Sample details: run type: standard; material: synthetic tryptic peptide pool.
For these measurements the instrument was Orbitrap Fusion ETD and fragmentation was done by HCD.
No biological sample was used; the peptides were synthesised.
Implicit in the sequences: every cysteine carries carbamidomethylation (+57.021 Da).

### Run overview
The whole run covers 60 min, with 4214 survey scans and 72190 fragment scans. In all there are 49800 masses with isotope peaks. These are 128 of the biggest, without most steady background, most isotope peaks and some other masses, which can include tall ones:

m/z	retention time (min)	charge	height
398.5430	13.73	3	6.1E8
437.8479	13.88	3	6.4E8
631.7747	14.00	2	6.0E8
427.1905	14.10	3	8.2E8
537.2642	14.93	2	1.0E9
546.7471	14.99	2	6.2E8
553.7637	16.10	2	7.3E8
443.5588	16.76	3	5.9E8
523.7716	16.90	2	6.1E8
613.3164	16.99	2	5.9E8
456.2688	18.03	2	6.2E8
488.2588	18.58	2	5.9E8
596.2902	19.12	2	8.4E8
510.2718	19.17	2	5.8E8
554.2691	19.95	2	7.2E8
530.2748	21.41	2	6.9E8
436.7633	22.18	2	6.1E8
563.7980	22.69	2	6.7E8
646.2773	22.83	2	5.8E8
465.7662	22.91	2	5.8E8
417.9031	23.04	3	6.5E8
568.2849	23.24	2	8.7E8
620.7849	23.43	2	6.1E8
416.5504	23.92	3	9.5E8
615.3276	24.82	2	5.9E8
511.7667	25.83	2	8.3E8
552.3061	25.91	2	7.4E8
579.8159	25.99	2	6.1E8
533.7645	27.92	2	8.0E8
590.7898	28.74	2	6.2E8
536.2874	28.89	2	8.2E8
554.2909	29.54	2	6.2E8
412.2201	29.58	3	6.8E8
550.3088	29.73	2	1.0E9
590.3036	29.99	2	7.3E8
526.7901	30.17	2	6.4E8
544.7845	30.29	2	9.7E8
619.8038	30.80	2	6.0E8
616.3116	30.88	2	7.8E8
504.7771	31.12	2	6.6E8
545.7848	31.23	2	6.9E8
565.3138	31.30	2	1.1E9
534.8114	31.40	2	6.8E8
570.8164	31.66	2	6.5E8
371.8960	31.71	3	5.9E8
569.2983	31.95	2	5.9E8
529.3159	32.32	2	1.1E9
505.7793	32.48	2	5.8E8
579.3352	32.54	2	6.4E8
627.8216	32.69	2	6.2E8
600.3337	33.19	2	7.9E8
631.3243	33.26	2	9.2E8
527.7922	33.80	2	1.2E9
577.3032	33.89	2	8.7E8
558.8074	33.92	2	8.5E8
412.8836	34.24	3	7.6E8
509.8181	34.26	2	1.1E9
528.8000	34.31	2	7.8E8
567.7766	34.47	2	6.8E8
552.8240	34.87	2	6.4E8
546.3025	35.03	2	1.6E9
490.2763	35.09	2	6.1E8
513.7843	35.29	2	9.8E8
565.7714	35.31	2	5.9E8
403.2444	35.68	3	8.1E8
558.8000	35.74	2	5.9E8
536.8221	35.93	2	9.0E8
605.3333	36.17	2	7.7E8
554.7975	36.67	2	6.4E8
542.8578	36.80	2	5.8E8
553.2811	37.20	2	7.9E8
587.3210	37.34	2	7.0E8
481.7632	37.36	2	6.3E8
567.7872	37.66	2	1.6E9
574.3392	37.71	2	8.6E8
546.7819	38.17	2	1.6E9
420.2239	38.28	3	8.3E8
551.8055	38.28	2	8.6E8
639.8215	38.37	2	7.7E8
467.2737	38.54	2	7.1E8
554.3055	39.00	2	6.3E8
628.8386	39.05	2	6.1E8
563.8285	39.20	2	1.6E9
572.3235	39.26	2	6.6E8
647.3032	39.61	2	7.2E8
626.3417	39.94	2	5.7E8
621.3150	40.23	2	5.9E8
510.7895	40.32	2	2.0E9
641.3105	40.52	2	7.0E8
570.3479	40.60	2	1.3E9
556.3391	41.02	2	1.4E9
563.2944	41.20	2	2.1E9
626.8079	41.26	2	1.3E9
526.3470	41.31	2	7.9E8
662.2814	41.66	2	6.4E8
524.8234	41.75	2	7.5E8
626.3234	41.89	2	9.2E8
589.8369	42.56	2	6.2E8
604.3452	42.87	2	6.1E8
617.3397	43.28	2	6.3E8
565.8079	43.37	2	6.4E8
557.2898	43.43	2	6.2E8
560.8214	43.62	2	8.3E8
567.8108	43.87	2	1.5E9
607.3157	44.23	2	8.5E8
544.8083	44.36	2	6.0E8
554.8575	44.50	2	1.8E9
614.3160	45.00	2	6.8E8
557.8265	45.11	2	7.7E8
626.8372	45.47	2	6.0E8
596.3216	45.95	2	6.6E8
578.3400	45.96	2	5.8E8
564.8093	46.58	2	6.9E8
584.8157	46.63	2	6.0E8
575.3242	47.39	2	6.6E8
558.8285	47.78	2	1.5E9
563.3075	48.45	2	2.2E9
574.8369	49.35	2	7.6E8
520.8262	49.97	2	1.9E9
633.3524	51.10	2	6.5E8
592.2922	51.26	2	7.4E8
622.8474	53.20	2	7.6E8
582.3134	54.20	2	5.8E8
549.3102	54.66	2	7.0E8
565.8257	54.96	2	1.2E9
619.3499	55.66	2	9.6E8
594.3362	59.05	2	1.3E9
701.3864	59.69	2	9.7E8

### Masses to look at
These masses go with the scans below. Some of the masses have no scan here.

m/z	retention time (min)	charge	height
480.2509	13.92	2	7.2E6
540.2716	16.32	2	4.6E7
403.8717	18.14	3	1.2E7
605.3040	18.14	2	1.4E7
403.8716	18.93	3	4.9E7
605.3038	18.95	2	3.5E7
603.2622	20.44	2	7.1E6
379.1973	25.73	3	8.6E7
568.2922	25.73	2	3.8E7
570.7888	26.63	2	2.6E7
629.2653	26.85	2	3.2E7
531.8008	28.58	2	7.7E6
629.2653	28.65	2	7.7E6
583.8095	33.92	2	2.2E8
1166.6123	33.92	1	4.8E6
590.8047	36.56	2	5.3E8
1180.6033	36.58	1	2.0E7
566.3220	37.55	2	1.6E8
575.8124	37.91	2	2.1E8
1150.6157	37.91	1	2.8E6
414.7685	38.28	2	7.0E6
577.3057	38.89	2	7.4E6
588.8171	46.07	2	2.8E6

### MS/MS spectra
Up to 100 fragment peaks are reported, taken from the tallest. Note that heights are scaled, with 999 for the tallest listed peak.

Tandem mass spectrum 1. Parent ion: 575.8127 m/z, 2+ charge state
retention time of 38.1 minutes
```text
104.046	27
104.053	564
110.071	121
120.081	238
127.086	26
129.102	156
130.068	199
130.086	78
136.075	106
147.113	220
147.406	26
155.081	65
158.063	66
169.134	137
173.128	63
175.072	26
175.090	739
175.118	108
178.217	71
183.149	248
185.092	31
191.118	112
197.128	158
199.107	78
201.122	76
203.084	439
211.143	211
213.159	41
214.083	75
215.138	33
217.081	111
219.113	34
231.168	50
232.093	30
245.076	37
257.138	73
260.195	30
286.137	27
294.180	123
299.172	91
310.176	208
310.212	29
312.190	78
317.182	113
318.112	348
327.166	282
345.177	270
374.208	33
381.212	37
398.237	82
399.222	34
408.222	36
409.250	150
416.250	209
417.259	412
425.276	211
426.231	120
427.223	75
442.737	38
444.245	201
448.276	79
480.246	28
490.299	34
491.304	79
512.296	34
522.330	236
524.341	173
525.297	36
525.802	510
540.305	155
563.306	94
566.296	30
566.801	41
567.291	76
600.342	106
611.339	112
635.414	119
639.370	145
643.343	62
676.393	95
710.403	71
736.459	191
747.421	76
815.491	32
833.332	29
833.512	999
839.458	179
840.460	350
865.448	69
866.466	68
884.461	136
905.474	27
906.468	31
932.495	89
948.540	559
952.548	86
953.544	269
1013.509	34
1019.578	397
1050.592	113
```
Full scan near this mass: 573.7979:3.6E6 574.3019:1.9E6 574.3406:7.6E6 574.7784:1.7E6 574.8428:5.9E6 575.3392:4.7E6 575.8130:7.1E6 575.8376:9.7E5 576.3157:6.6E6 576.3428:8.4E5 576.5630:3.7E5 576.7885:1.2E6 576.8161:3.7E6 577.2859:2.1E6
Annotation: y1 at 147.113; y2 at 310.176; y4 at 522.330; y5 at 635.414; y6 at 736.459; y7 at 833.512; y7^2 at 417.259; y8 at 948.540; y9 at 1019.578; b2 at 203.084; b3 at 318.112; y1-18 at 129.102; y1-17 at 130.086; a2 at 175.090; precursor-18^2 at 566.801; int TI-18 at 197.128; int PT at 199.107; int LV at 213.159; int TI at 215.138; int PTI-18 at 294.180; int PTI at 312.190; int PTIL at 425.276; int DPTI at 427.223; int PTILV at 524.341; immonium M at 104.053; immonium Y at 136.075
Proposed peptides:
- MADPTILVYK (0.99)

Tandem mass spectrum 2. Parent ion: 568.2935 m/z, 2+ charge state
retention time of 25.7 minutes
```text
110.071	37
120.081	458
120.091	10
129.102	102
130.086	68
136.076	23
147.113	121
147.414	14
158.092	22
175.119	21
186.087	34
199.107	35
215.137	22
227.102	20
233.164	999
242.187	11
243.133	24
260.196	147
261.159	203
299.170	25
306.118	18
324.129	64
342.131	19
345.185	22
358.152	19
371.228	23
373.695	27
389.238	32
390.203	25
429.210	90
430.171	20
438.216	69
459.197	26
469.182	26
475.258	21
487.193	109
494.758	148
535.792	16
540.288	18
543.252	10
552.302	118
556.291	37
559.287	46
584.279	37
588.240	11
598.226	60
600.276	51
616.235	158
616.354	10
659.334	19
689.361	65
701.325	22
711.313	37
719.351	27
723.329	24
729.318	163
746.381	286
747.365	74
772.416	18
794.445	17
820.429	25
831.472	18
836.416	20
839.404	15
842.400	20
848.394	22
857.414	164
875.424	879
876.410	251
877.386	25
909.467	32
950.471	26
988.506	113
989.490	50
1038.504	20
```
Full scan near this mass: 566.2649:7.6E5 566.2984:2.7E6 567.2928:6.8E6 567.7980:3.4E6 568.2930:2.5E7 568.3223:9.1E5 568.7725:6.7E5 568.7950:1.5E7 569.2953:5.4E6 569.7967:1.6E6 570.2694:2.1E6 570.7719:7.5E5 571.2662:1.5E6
Annotation: y1 at 147.113; y2 at 260.196; y3 at 389.238; y4 at 552.302; y5 at 689.361; y5^2 at 345.185; y6 at 746.381; y6^2 at 373.695; y7 at 875.424; y7^2 at 438.216; y8 at 988.506; y8^2 at 494.758; b2 at 261.159; b3 at 390.203; b5 at 584.279; y1-18 at 129.102; y1-17 at 130.086; y2-18 at 242.187; y3-18 at 371.228; y7-18 at 857.414; b4-18 at 429.210; a2 at 233.164; a5 at 556.291; precursor-18^2 at 559.287; int IE-28 at 215.137; int IE at 243.133; int EGH-18 at 306.118; int EGH at 324.129; int GHY at 358.152; int HYE at 430.171; int EGHY at 487.193; int HYEL at 543.252; immonium H at 110.071; immonium F at 120.081; immonium Y at 136.076
Proposed peptides:
- FIEGHYELK (0.99)

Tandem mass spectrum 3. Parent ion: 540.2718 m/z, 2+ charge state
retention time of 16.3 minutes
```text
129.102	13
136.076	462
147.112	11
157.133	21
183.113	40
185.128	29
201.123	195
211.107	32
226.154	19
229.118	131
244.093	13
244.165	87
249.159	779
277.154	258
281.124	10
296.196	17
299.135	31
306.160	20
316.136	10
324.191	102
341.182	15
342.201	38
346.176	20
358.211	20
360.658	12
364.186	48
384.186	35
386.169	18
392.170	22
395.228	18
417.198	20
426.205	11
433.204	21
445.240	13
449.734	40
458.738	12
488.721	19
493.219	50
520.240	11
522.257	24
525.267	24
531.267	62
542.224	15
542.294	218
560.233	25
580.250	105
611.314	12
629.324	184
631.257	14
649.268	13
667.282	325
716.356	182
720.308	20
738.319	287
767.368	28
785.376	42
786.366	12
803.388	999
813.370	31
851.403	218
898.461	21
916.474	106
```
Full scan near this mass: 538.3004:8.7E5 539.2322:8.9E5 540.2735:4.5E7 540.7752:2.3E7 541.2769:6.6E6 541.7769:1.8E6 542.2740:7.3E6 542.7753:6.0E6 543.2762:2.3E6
Annotation: y1 at 147.112; y2 at 244.165; y3 at 358.211; y4 at 445.240; y5 at 542.294; y6 at 629.324; y7 at 716.356; y8 at 803.388; y9 at 916.474; y9^2 at 458.738; b2 at 277.154; b3 at 364.186; y1-18 at 129.102; y2-18 at 226.154; y3-17 at 341.182; y5-17 at 525.267; y6-18 at 611.314; y6-18^2 at 306.160; y8-18 at 785.376; y8-17 at 786.366; y9-18 at 898.461; y9-18^2 at 449.734; b3-18 at 346.176; b4-18 at 433.204; b5-18 at 520.240; a2 at 249.159; precursor-18^2 at 531.267; int LS-18 at 183.113; int LS at 201.123; int PSN-18 at 281.124; int PSN at 299.135; int SPSN at 386.169; immonium Y at 136.076
Proposed peptides:
- YLSSSPSNPK (0.99)

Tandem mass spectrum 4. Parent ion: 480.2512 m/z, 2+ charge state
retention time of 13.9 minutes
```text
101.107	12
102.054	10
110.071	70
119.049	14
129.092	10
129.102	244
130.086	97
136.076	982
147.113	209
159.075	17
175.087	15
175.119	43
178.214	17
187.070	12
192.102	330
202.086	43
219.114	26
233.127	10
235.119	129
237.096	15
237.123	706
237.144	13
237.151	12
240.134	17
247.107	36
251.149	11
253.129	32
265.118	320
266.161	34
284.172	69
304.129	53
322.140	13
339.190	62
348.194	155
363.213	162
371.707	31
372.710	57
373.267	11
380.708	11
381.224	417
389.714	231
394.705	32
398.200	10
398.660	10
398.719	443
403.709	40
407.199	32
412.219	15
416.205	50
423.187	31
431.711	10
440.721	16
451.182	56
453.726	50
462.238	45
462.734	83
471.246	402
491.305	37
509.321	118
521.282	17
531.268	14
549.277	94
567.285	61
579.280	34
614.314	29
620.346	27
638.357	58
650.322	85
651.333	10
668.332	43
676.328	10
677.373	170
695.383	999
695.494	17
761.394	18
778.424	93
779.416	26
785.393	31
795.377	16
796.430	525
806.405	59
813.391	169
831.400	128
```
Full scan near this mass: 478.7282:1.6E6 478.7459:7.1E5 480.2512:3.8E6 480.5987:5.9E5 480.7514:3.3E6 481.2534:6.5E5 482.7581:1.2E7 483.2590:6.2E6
Annotation: y1 at 147.113; y2 at 284.172; y3 at 381.224; y4 at 509.321; y5 at 638.357; y6 at 695.383; y6^2 at 348.194; y7 at 796.430; y7^2 at 398.719; b2 at 265.118; b3 at 322.140; b4 at 451.182; b5 at 579.280; b6 at 676.328; b7 at 813.391; b7^2 at 407.199; y1-18 at 129.102; y1-17 at 130.086; y2-18 at 266.161; y3-18 at 363.213; y4-18 at 491.305; y5-18 at 620.346; y6-18 at 677.373; y6-18^2 at 339.190; y7-18 at 778.424; y7-18^2 at 389.714; b2-18 at 247.107; b3-18 at 304.129; b7-18 at 795.377; a2 at 237.123; a4 at 423.187; a7 at 785.393; precursor-18^2 at 471.246; int TG at 159.075; int GE at 187.070; int PH at 235.119; int GEKP at 412.219; immonium K at 101.107; immonium E at 102.054; immonium H at 110.071; immonium Y at 136.076; y7-18 13C at 779.416
Proposed peptides:
- YTGEKPHK (0.99)

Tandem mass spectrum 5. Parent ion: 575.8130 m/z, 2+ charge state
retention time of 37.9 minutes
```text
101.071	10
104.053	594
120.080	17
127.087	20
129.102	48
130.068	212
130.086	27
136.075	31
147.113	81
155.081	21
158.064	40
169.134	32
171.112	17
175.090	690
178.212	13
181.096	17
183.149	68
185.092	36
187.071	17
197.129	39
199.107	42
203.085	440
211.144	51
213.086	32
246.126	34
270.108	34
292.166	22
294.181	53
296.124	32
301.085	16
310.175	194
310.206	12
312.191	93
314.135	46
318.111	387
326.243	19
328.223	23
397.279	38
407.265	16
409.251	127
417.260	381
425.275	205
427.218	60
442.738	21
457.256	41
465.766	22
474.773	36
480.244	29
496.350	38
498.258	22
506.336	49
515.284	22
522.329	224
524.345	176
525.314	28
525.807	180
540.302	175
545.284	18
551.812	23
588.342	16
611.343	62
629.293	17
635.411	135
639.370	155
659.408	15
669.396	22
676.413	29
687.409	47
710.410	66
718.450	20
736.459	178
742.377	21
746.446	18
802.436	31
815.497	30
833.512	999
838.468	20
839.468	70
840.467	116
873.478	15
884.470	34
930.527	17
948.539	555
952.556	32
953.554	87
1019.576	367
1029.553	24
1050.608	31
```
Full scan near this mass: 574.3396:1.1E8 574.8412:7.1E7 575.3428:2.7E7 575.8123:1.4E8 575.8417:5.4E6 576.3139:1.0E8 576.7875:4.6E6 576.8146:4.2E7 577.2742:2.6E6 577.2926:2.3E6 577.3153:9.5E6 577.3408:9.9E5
The same precursor as scan 1 and at about the same time. The peaks in common include scan 1's y2, y4, y5, y6, y7, y7^2, y8 and y9.
Annotation: y1 at 147.113; y2 at 310.175; y4 at 522.329; y5 at 635.411; y6 at 736.459; y7 at 833.512; y7^2 at 417.260; y8 at 948.539; y8^2 at 474.773; y9 at 1019.576; b2 at 203.085; b3 at 318.111; b6 at 629.293; b7 at 742.377; y1-18 at 129.102; y1-17 at 130.086; y2-18 at 292.166; y6-18 at 718.450; y7-18 at 815.497; y8-18 at 930.527; y8-18^2 at 465.766; a2 at 175.090; int PT-28 at 171.112; int PT-18 at 181.096; int DP-28 at 185.092; int AD at 187.071; int PT at 199.107; int DP at 213.086; int PTI-18 at 294.181; int DPT-18 at 296.124; int TIL-18 at 310.206; int PTI at 312.191; int DPT at 314.135; int ILV at 326.243; int TIL at 328.223; int PTIL at 425.275; int DPTI at 427.218; int PTILV at 524.345; int PTILVY at 687.409; immonium M at 104.053; immonium Y at 136.075
Proposed peptides:
- MADPTILVYK (0.99)

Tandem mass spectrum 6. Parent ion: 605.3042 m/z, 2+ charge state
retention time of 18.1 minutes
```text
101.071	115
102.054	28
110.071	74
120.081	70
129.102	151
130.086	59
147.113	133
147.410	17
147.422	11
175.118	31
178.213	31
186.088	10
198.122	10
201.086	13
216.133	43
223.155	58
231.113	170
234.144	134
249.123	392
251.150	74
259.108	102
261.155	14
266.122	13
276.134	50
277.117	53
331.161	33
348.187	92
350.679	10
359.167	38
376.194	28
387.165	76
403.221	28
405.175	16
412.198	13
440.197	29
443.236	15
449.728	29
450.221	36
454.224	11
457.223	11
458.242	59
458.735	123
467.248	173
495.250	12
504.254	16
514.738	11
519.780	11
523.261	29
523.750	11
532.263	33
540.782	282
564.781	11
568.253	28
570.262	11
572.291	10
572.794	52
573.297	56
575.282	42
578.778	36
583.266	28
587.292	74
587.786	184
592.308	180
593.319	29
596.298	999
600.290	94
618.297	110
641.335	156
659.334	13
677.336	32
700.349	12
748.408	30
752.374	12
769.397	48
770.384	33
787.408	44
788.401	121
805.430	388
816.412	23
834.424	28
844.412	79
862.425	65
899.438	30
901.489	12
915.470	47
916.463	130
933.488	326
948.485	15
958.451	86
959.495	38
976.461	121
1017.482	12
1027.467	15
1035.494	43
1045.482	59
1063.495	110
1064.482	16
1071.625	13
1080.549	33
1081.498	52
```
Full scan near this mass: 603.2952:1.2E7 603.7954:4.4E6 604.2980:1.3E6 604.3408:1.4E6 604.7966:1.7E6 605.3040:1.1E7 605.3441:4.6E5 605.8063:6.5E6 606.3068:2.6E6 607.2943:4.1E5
Annotation: y1 at 147.113; y2 at 234.144; y3 at 348.187; y4 at 495.250; y5 at 592.308; y6 at 748.408; y7 at 805.430; y7^2 at 403.221; y8 at 933.488; y8^2 at 467.248; y9 at 1080.549; y9^2 at 540.782; b2 at 277.117; b3 at 405.175; b5 at 618.297; b7 at 862.425; b8 at 976.461; b9 at 1063.495; y1-18 at 129.102; y1-17 at 130.086; y2-18 at 216.133; y3-17 at 331.161; y5-17 at 575.282; y7-17 at 788.401; y8-18 at 915.470; y8-17 at 916.463; y8-18^2 at 458.242; y8-17^2 at 458.735; b2-18 at 259.108; b3-18 at 387.165; b5-18 at 600.290; b7-18 at 844.412; b8-18 at 958.451; b9-18 at 1045.482; a1 at 102.054; a2 at 249.123; a7 at 834.424; a9 at 1035.494; precursor-18^2 at 596.298; int QG at 186.088; int FQ at 276.134; int PFN at 359.167; immonium Q at 101.071; immonium F at 120.081; y5 13C at 593.319; b9 13C at 1064.482
Proposed peptides:
- EFQGRPFNSK (0.99)

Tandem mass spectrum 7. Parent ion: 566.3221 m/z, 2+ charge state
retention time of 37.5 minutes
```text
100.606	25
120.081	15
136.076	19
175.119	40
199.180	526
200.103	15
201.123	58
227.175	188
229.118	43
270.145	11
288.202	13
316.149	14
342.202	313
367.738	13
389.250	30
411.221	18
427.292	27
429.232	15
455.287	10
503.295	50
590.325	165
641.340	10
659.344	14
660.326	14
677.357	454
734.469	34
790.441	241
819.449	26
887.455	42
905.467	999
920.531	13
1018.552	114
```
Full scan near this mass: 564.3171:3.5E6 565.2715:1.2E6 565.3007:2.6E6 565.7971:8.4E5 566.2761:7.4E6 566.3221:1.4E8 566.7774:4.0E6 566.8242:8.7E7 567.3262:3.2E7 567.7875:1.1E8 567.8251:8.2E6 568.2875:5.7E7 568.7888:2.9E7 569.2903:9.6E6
Annotation: y1 at 175.119; y2 at 288.202; y3 at 389.250; y4 at 503.295; y5 at 590.325; y6 at 677.357; y7 at 790.441; y8 at 905.467; y9 at 1018.552; b2 at 227.175; b3 at 342.202; b4 at 455.287; y6-18 at 659.344; y6-17 at 660.326; y8-18 at 887.455; a2 at 199.180; a4 at 427.292; int LS at 201.123; int LD at 229.118; int DLS at 316.149; int LDLS at 429.232
Proposed peptides:
- LLDLSSNTLR (0.99)

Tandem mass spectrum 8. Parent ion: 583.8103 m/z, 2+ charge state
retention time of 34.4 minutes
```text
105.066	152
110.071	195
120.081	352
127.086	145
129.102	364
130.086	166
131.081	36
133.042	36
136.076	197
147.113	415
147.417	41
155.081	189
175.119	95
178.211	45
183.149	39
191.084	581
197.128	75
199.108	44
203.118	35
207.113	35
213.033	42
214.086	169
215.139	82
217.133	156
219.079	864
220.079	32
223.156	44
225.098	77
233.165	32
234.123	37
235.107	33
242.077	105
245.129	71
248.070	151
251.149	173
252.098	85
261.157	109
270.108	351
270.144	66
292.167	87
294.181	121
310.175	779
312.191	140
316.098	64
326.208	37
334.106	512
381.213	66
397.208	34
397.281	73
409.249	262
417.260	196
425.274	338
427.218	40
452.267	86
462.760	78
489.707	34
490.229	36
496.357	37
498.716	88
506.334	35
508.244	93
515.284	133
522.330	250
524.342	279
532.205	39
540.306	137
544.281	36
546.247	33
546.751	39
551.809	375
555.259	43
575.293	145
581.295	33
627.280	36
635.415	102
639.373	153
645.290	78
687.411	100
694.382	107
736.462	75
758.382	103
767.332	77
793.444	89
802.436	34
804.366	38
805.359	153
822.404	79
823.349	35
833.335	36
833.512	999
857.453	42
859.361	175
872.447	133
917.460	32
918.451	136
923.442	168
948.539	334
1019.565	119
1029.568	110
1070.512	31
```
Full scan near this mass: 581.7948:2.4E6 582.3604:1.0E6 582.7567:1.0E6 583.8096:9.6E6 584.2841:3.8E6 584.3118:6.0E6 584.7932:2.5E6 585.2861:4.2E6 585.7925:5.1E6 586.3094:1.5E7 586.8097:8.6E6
Relative to scan 5, the neutral mass is about 15.99 Da heavier. The peaks in common include that scan's y2, y4, y5, y6, y7, y7^2, y8 and y9. Moved by the same mass: that scan's b2 to 219.079, b3 to 334.106, b6 to 645.290, b7 to 758.382.
Annotation: y1 at 147.113; y2 at 310.175; y3 at 409.249; y4 at 522.330; y5 at 635.415; y6 at 736.462; y7 at 833.512; y7^2 at 417.260; y8 at 948.539; y9 at 1019.565; b2 at 219.079; b3 at 334.106; b5 at 532.205; b6 at 645.290; b7 at 758.382; b8 at 857.453; y1-18 at 129.102; y1-17 at 130.086; y2-18 at 292.167; b2-64 at 155.081; b3-64 at 270.108; b3-18 at 316.098; b6-64 at 581.295; b6-18 at 627.280; b7-64 at 694.382; b8-64 at 793.444; a2 at 191.084; precursor-64^2 at 551.809; precursor-17^2 at 575.293; int TI-18 at 197.128; int PT at 199.108; int TI at 215.139; int PTI-18 at 294.181; int PTI at 312.191; int PTIL at 425.274; int DPTI at 427.218; int PTILV at 524.342; int PTILVY at 687.411; immonium Y at 136.076; b2 13C at 220.079
Proposed peptides:
- M(+15.99)ADPTILVYK (0.99)

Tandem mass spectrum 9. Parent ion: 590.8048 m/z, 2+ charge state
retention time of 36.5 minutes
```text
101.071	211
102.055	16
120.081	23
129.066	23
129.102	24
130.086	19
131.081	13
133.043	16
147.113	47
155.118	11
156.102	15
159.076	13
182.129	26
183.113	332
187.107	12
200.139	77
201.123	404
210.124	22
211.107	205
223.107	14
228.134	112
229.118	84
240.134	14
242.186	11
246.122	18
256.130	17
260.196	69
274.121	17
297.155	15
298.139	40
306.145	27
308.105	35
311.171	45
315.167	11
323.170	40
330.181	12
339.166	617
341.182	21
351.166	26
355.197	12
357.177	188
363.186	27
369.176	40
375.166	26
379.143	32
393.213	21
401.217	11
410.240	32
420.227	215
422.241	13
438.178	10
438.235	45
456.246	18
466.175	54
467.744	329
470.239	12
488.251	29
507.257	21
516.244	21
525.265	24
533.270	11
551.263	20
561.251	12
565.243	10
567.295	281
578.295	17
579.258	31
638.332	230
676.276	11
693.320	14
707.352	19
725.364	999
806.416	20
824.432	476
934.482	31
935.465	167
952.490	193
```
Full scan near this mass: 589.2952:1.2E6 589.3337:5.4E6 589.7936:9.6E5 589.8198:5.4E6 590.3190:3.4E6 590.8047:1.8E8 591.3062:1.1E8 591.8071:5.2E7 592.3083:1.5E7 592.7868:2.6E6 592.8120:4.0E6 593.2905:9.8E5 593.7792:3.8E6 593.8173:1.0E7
Annotation: y1 at 147.113; y2 at 260.196; y3 at 420.227; y4 at 567.295; y5 at 638.332; y6 at 725.364; y6^2 at 363.186; y7 at 824.432; y8 at 952.490; b2 at 229.118; b3 at 357.177; b4 at 456.246; y1-18 at 129.102; y1-17 at 130.086; y2-18 at 242.186; y6-18 at 707.352; y7-18 at 806.416; y8-18 at 934.482; y8-17 at 935.465; y8-18^2 at 467.744; b2-18 at 211.107; b3-18 at 339.166; b4-18 at 438.235; b5-18 at 525.265; a1 at 102.055; a2 at 201.123; int SA-28 at 131.081; int SA at 159.076; int VS at 187.107; int VQ-28 at 200.139; int VQ at 228.134; int CL-28 at 246.122; int CL at 274.121; int QVS-18 at 297.155; int SAF at 306.145; int FC at 308.105; int QVS at 315.167; int AFC at 379.143; int SAFC at 466.175; immonium Q at 101.071; immonium F at 120.081; immonium C(cam) at 133.043
Proposed peptides:
- EVQVSAFCLK (0.99)

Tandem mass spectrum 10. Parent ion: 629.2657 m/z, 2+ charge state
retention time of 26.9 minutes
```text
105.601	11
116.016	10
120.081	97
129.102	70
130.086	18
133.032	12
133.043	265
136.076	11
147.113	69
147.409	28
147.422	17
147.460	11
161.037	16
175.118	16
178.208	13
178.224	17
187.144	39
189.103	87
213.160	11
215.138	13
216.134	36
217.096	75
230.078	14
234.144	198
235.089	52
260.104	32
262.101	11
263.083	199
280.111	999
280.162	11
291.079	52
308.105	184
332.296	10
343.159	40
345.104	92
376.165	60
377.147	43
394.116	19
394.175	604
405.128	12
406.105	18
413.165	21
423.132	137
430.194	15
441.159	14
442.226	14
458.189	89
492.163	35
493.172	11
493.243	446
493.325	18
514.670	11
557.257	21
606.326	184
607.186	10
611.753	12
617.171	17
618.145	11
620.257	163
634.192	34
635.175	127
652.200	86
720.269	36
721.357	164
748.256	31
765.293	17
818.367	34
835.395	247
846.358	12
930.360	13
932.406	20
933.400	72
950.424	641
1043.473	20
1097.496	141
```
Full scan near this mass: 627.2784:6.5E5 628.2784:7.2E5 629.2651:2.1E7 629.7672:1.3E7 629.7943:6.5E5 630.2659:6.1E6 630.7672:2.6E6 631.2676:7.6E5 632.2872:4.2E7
Annotation: y1 at 147.113; y2 at 234.144; y3 at 394.175; y4 at 493.243; y5 at 606.326; y6 at 721.357; y7 at 835.395; y8 at 950.424; y9 at 1097.496; b2 at 308.105; b3 at 423.132; b5 at 652.200; b6 at 765.293; y1-18 at 129.102; y1-17 at 130.086; y2-18 at 216.134; y3-18 at 376.165; y3-17 at 377.147; y7-17 at 818.367; y8-18 at 932.406; y8-17 at 933.400; b5-18 at 634.192; b5-17 at 635.175; b6-17 at 748.256; a1 at 133.043; a2 at 280.111; precursor-18^2 at 620.257; int IV at 213.160; int DN at 230.078; int VC at 260.104; int NDI at 343.159; int DND at 345.104; int NDIV at 442.226; int DNDI at 458.189; immonium F at 120.081
Proposed peptides:
- CFDNDIVCSK (0.99)

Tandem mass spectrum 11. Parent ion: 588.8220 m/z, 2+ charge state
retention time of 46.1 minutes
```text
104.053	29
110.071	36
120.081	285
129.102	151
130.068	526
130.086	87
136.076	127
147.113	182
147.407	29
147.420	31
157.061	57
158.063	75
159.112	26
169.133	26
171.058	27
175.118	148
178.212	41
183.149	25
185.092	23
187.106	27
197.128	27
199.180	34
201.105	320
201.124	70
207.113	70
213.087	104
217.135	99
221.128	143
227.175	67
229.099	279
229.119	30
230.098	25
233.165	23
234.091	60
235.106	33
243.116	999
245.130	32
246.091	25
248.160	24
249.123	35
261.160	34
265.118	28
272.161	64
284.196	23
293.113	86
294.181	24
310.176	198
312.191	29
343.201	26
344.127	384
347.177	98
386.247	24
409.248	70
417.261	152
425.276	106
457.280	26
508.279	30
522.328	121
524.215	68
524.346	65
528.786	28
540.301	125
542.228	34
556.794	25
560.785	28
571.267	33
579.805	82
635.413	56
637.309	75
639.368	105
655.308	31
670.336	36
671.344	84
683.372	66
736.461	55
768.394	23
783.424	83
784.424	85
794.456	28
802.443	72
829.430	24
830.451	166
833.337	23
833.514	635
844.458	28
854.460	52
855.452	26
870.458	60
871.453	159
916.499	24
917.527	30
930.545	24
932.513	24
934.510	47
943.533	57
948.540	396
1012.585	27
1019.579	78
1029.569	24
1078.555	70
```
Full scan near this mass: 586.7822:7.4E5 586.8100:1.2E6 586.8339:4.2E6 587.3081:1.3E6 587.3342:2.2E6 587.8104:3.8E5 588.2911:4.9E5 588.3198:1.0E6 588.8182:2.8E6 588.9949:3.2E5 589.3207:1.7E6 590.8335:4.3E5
Against scan 5, this peptide measures about 26.02 Da heavier. Shared peaks include scan 5's y2, y4, y5, y6, y7, y7^2, y8 and y9. Shifted by that mass: that scan's b2 to 229.099, b3 to 344.127, b6 to 655.308, b7 to 768.394.
Annotation: y1 at 147.113; y2 at 310.176; y3 at 409.248; y4 at 522.328; y5 at 635.413; y6 at 736.461; y7 at 833.514; y7^2 at 417.261; y8 at 948.540; y9 at 1019.579; b1 at 158.063; b2 at 229.099; b3 at 344.127; b5 at 542.228; b6 at 655.308; b7 at 768.394; y1-18 at 129.102; y1-17 at 130.086; b5-18 at 524.215; a1 at 130.068; a2 at 201.105; int DP-28 at 185.092; int IL-28 at 199.180; int DP at 213.087; int IL at 227.175; int PTI-18 at 294.181; int PTI at 312.191; int PTIL at 425.276; int PTILV at 524.346; immonium M at 104.053; immonium Y at 136.076; b2 13C at 230.098
Proposed peptides:
- (+26.02)-MADPTILVYK (0.85)
- another sequence or form (0.15)

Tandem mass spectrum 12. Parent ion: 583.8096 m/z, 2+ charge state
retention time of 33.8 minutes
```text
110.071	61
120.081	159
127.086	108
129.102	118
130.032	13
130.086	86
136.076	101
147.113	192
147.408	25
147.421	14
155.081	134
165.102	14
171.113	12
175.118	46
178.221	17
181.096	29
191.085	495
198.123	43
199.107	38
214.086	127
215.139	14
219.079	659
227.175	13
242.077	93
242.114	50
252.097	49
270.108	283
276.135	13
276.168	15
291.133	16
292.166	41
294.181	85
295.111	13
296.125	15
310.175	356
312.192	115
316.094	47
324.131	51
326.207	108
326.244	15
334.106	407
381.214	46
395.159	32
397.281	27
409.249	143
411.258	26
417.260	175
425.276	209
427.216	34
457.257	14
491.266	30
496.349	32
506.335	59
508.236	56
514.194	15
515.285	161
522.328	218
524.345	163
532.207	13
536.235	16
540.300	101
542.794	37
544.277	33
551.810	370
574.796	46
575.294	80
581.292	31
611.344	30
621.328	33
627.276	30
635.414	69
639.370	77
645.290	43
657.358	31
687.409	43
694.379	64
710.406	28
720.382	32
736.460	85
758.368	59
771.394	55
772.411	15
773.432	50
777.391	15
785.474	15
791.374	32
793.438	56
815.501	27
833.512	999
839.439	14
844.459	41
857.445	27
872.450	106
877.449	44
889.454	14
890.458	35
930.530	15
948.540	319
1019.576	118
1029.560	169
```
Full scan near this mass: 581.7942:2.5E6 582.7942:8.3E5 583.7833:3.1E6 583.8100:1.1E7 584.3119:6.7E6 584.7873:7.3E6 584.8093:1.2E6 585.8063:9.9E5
The same precursor as scan 8. Recurring here: that scan's y2, y4, y5, y6, y7, y7^2, y8 and y9.
Annotation: y1 at 147.113; y2 at 310.175; y4 at 522.328; y5 at 635.414; y6 at 736.460; y7 at 833.512; y7^2 at 417.260; y8 at 948.540; y9 at 1019.576; b2 at 219.079; b3 at 334.106; b5 at 532.207; b6 at 645.290; b7 at 758.368; b8 at 857.445; y1-18 at 129.102; y1-17 at 130.086; y2-18 at 292.166; y7-18 at 815.501; y8-18 at 930.530; b2-64 at 155.081; b3-64 at 270.108; b3-18 at 316.094; b5-18 at 514.194; b6-64 at 581.292; b6-18 at 627.276; b7-64 at 694.379; b8-64 at 793.438; b8-18 at 839.439; a2 at 191.085; precursor-64^2 at 551.810; precursor-17^2 at 575.294; int PT-28 at 171.113; int PT-18 at 181.096; int PT at 199.107; int TI at 215.139; int IL at 227.175; int PTI-18 at 294.181; int PTI at 312.192; int ILV at 326.244; int PTIL at 425.276; int DPTI at 427.216; int PTILV at 524.345; int PTILVY at 687.409; immonium Y at 136.076
Proposed peptides:
- M(+15.99)ADPTILVYK (0.99)

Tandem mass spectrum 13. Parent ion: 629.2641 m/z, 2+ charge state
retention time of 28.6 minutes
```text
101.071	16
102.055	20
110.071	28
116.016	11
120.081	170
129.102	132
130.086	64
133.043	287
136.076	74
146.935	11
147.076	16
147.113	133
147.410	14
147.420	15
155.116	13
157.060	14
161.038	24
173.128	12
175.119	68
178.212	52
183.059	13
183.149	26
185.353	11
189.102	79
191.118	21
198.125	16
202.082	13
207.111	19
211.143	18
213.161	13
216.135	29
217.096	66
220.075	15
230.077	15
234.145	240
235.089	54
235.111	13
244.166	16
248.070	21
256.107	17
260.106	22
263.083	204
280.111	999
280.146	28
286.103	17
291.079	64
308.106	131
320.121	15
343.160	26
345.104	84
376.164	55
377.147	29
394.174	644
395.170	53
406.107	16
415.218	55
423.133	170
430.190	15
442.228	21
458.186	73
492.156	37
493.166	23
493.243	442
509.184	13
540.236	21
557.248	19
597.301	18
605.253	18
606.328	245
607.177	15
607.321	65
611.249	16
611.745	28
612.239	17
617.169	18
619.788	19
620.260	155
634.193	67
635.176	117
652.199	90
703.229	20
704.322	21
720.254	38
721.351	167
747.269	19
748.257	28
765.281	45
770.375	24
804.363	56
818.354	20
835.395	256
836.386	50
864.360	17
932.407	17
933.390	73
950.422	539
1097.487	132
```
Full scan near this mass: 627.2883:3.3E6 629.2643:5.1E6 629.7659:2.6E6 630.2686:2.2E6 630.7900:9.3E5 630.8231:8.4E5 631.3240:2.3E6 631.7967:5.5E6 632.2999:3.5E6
Same precursor as scan 10, but 2 min later. Recurring here: that scan's y2, y3, y4, y5, y6, y7, y8 and y9.
Annotation: y1 at 147.113; y2 at 234.145; y3 at 394.174; y4 at 493.243; y5 at 606.328; y6 at 721.351; y7 at 835.395; y8 at 950.422; y9 at 1097.487; b2 at 308.106; b3 at 423.133; b5 at 652.199; b6 at 765.281; b7 at 864.360; y1-18 at 129.102; y1-17 at 130.086; y2-18 at 216.135; y3-18 at 376.164; y3-17 at 377.147; y6-17 at 704.322; y8-18 at 932.407; y8-17 at 933.390; b5-18 at 634.193; b5-17 at 635.176; b6-18 at 747.269; b6-17 at 748.257; a1 at 133.043; a2 at 280.111; precursor-18^2 at 620.260; int DN-28 at 202.082; int IV at 213.161; int CS-28 at 220.075; int DN at 230.077; int CS at 248.070; int VC at 260.106; int NDI at 343.160; int DND at 345.104; int NDIV at 442.228; int DNDI at 458.186; immonium F at 120.081; y5 13C at 607.321; y7 13C at 836.386
Proposed peptides:
- CFDNDIVCSK (0.99)

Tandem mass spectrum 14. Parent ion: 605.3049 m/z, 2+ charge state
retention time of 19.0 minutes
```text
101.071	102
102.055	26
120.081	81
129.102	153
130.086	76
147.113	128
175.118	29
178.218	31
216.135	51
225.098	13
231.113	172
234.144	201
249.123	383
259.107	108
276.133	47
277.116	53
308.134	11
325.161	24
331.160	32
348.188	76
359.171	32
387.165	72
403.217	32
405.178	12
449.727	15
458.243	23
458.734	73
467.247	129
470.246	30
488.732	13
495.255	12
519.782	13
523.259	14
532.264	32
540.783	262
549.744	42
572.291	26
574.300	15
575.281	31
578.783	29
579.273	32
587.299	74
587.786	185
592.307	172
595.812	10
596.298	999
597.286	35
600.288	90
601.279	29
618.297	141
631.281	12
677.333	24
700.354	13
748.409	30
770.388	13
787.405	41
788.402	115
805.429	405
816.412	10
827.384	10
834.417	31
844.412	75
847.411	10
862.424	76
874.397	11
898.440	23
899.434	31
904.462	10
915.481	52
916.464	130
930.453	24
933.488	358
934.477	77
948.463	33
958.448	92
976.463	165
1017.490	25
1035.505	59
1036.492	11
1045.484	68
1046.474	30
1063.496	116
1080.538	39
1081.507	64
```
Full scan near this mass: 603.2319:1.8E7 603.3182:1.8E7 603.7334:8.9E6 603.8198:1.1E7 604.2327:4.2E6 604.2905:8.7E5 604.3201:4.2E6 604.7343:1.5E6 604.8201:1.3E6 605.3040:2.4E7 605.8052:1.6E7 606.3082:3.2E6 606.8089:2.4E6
The same precursor as scan 6. The peaks in common include that scan's y4, y5, y6, y7, y7^2, y8, y8^2 and y9^2.
Annotation: y1 at 147.113; y2 at 234.144; y3 at 348.188; y4 at 495.255; y5 at 592.307; y6 at 748.409; y7 at 805.429; y7^2 at 403.217; y8 at 933.488; y8^2 at 467.247; y9^2 at 540.783; b2 at 277.116; b3 at 405.178; b5 at 618.297; b7 at 862.424; b8 at 976.463; b8^2 at 488.732; b9 at 1063.496; y1-18 at 129.102; y1-17 at 130.086; y2-18 at 216.135; y3-17 at 331.160; y5-18 at 574.300; y5-17 at 575.281; y7-17 at 788.402; y8-18 at 915.481; y8-17 at 916.464; y8-18^2 at 458.243; y8-17^2 at 458.734; b2-18 at 259.107; b3-18 at 387.165; b5-18 at 600.288; b7-18 at 844.412; b8-18 at 958.448; b9-18 at 1045.484; b9-17 at 1046.474; a1 at 102.055; a2 at 249.123; a7 at 834.417; a8 at 948.463; a9 at 1035.505; precursor-18^2 at 596.298; int FQ at 276.133; int PFN at 359.171; immonium Q at 101.071; immonium F at 120.081; y8 13C at 934.477; a9 13C at 1036.492
Proposed peptides:
- EFQGRPFNSK (0.99)

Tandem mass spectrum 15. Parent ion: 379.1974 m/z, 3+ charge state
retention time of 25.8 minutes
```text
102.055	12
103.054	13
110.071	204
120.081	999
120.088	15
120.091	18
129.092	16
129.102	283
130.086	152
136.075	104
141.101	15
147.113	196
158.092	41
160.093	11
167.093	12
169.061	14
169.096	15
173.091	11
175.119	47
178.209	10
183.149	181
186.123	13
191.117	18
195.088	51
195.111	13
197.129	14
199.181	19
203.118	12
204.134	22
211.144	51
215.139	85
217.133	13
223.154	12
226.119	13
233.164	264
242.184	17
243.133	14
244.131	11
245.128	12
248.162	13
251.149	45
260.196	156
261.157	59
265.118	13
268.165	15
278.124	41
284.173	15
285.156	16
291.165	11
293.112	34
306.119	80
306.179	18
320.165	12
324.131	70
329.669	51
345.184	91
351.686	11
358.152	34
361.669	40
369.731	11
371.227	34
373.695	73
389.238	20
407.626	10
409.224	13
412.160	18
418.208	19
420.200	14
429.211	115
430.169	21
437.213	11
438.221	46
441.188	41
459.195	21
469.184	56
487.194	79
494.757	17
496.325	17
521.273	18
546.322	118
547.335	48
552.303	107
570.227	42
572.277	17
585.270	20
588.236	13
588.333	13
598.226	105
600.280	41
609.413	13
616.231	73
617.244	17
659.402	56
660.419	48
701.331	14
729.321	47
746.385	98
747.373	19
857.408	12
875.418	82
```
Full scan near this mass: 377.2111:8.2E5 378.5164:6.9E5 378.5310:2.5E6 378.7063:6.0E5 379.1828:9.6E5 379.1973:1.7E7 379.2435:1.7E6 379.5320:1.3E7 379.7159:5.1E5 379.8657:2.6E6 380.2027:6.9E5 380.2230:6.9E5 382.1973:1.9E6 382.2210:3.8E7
The same neutral mass as scan 2, in a different charge state and at about the same time. Shared peaks include scan 2's y3, y4, y5^2, y6, y6^2, y7, y7^2 and y8^2.
Annotation: y1 at 147.113; y2 at 260.196; y3 at 389.238; y4 at 552.303; y5^2 at 345.184; y6 at 746.385; y6^2 at 373.695; y7 at 875.418; y7^2 at 438.221; y8^2 at 494.757; b2 at 261.157; y1-18 at 129.102; y1-17 at 130.086; y2-18 at 242.184; y3-18 at 371.227; y7-18 at 857.408; b4-18 at 429.211; a2 at 233.164; int GH-28 at 167.093; int GH at 195.088; int IE-28 at 215.139; int IE at 243.133; int YE-28 at 265.118; int YE at 293.112; int EGH-18 at 306.119; int EGH at 324.131; int GHY at 358.152; int HYE-18 at 412.160; int HYE at 430.169; int IEGH at 437.213; int EGHY at 487.194; immonium E at 102.055; immonium H at 110.071; immonium F at 120.081; immonium Y at 136.075
Proposed peptides:
- FIEGHYELK (0.99)

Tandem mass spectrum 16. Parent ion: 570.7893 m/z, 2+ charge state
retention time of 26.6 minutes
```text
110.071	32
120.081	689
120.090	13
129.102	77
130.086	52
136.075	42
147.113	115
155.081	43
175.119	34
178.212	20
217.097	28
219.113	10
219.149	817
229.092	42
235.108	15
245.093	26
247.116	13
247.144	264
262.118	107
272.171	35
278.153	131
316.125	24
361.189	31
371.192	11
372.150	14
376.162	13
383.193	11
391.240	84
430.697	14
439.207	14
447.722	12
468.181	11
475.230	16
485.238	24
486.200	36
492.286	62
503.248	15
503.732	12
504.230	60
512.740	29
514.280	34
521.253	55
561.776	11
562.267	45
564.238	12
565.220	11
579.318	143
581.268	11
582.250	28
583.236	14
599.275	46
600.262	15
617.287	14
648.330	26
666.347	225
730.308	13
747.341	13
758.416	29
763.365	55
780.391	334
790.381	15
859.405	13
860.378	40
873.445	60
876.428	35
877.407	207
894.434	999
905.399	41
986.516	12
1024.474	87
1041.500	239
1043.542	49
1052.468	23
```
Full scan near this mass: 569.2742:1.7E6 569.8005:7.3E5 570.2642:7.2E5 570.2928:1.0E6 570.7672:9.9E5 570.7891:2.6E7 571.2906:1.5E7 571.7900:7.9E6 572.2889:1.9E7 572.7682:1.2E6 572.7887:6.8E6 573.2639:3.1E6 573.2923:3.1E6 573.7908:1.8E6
Annotation: y1 at 147.113; y2 at 278.153; y3 at 391.240; y4 at 492.286; y5 at 579.318; y6 at 666.347; y7 at 780.391; y8 at 894.434; y8^2 at 447.722; y9 at 1041.500; y9^2 at 521.253; b2 at 247.144; b3 at 361.189; b4 at 475.230; b5 at 562.267; y1-18 at 129.102; y1-17 at 130.086; y6-18 at 648.330; y7-17 at 763.365; y8-18 at 876.428; y8-17 at 877.407; y8-17^2 at 439.207; y9-17 at 1024.474; y9-17^2 at 512.740; a2 at 219.149; precursor-18^2 at 561.776; int NN at 229.092; int FN at 262.118; int NNS at 316.125; int FNN at 376.162; immonium F at 120.081
Proposed peptides:
- VFNNSSTLMK (0.99)

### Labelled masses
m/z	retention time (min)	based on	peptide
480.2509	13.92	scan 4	YTGEKPHK
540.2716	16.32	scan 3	YLSSSPSNPK
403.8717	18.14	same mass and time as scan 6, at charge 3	EFQGRPFNSK
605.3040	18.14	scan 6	EFQGRPFNSK
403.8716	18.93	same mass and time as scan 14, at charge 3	EFQGRPFNSK
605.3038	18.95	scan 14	EFQGRPFNSK
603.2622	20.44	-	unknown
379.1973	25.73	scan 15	FIEGHYELK
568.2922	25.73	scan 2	FIEGHYELK
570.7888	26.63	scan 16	VFNNSSTLMK
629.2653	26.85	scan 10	CFDNDIVCSK
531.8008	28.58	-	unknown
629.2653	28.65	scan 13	CFDNDIVCSK
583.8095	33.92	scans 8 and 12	M(+15.99)ADPTILVYK
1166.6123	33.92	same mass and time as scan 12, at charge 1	M(+15.99)ADPTILVYK
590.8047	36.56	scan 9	EVQVSAFCLK
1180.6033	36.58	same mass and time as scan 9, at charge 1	EVQVSAFCLK
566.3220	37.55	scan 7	LLDLSSNTLR
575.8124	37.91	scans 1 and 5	MADPTILVYK
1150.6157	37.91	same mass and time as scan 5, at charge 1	MADPTILVYK
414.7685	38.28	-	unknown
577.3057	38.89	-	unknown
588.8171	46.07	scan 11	(+26.02)-MADPTILVYK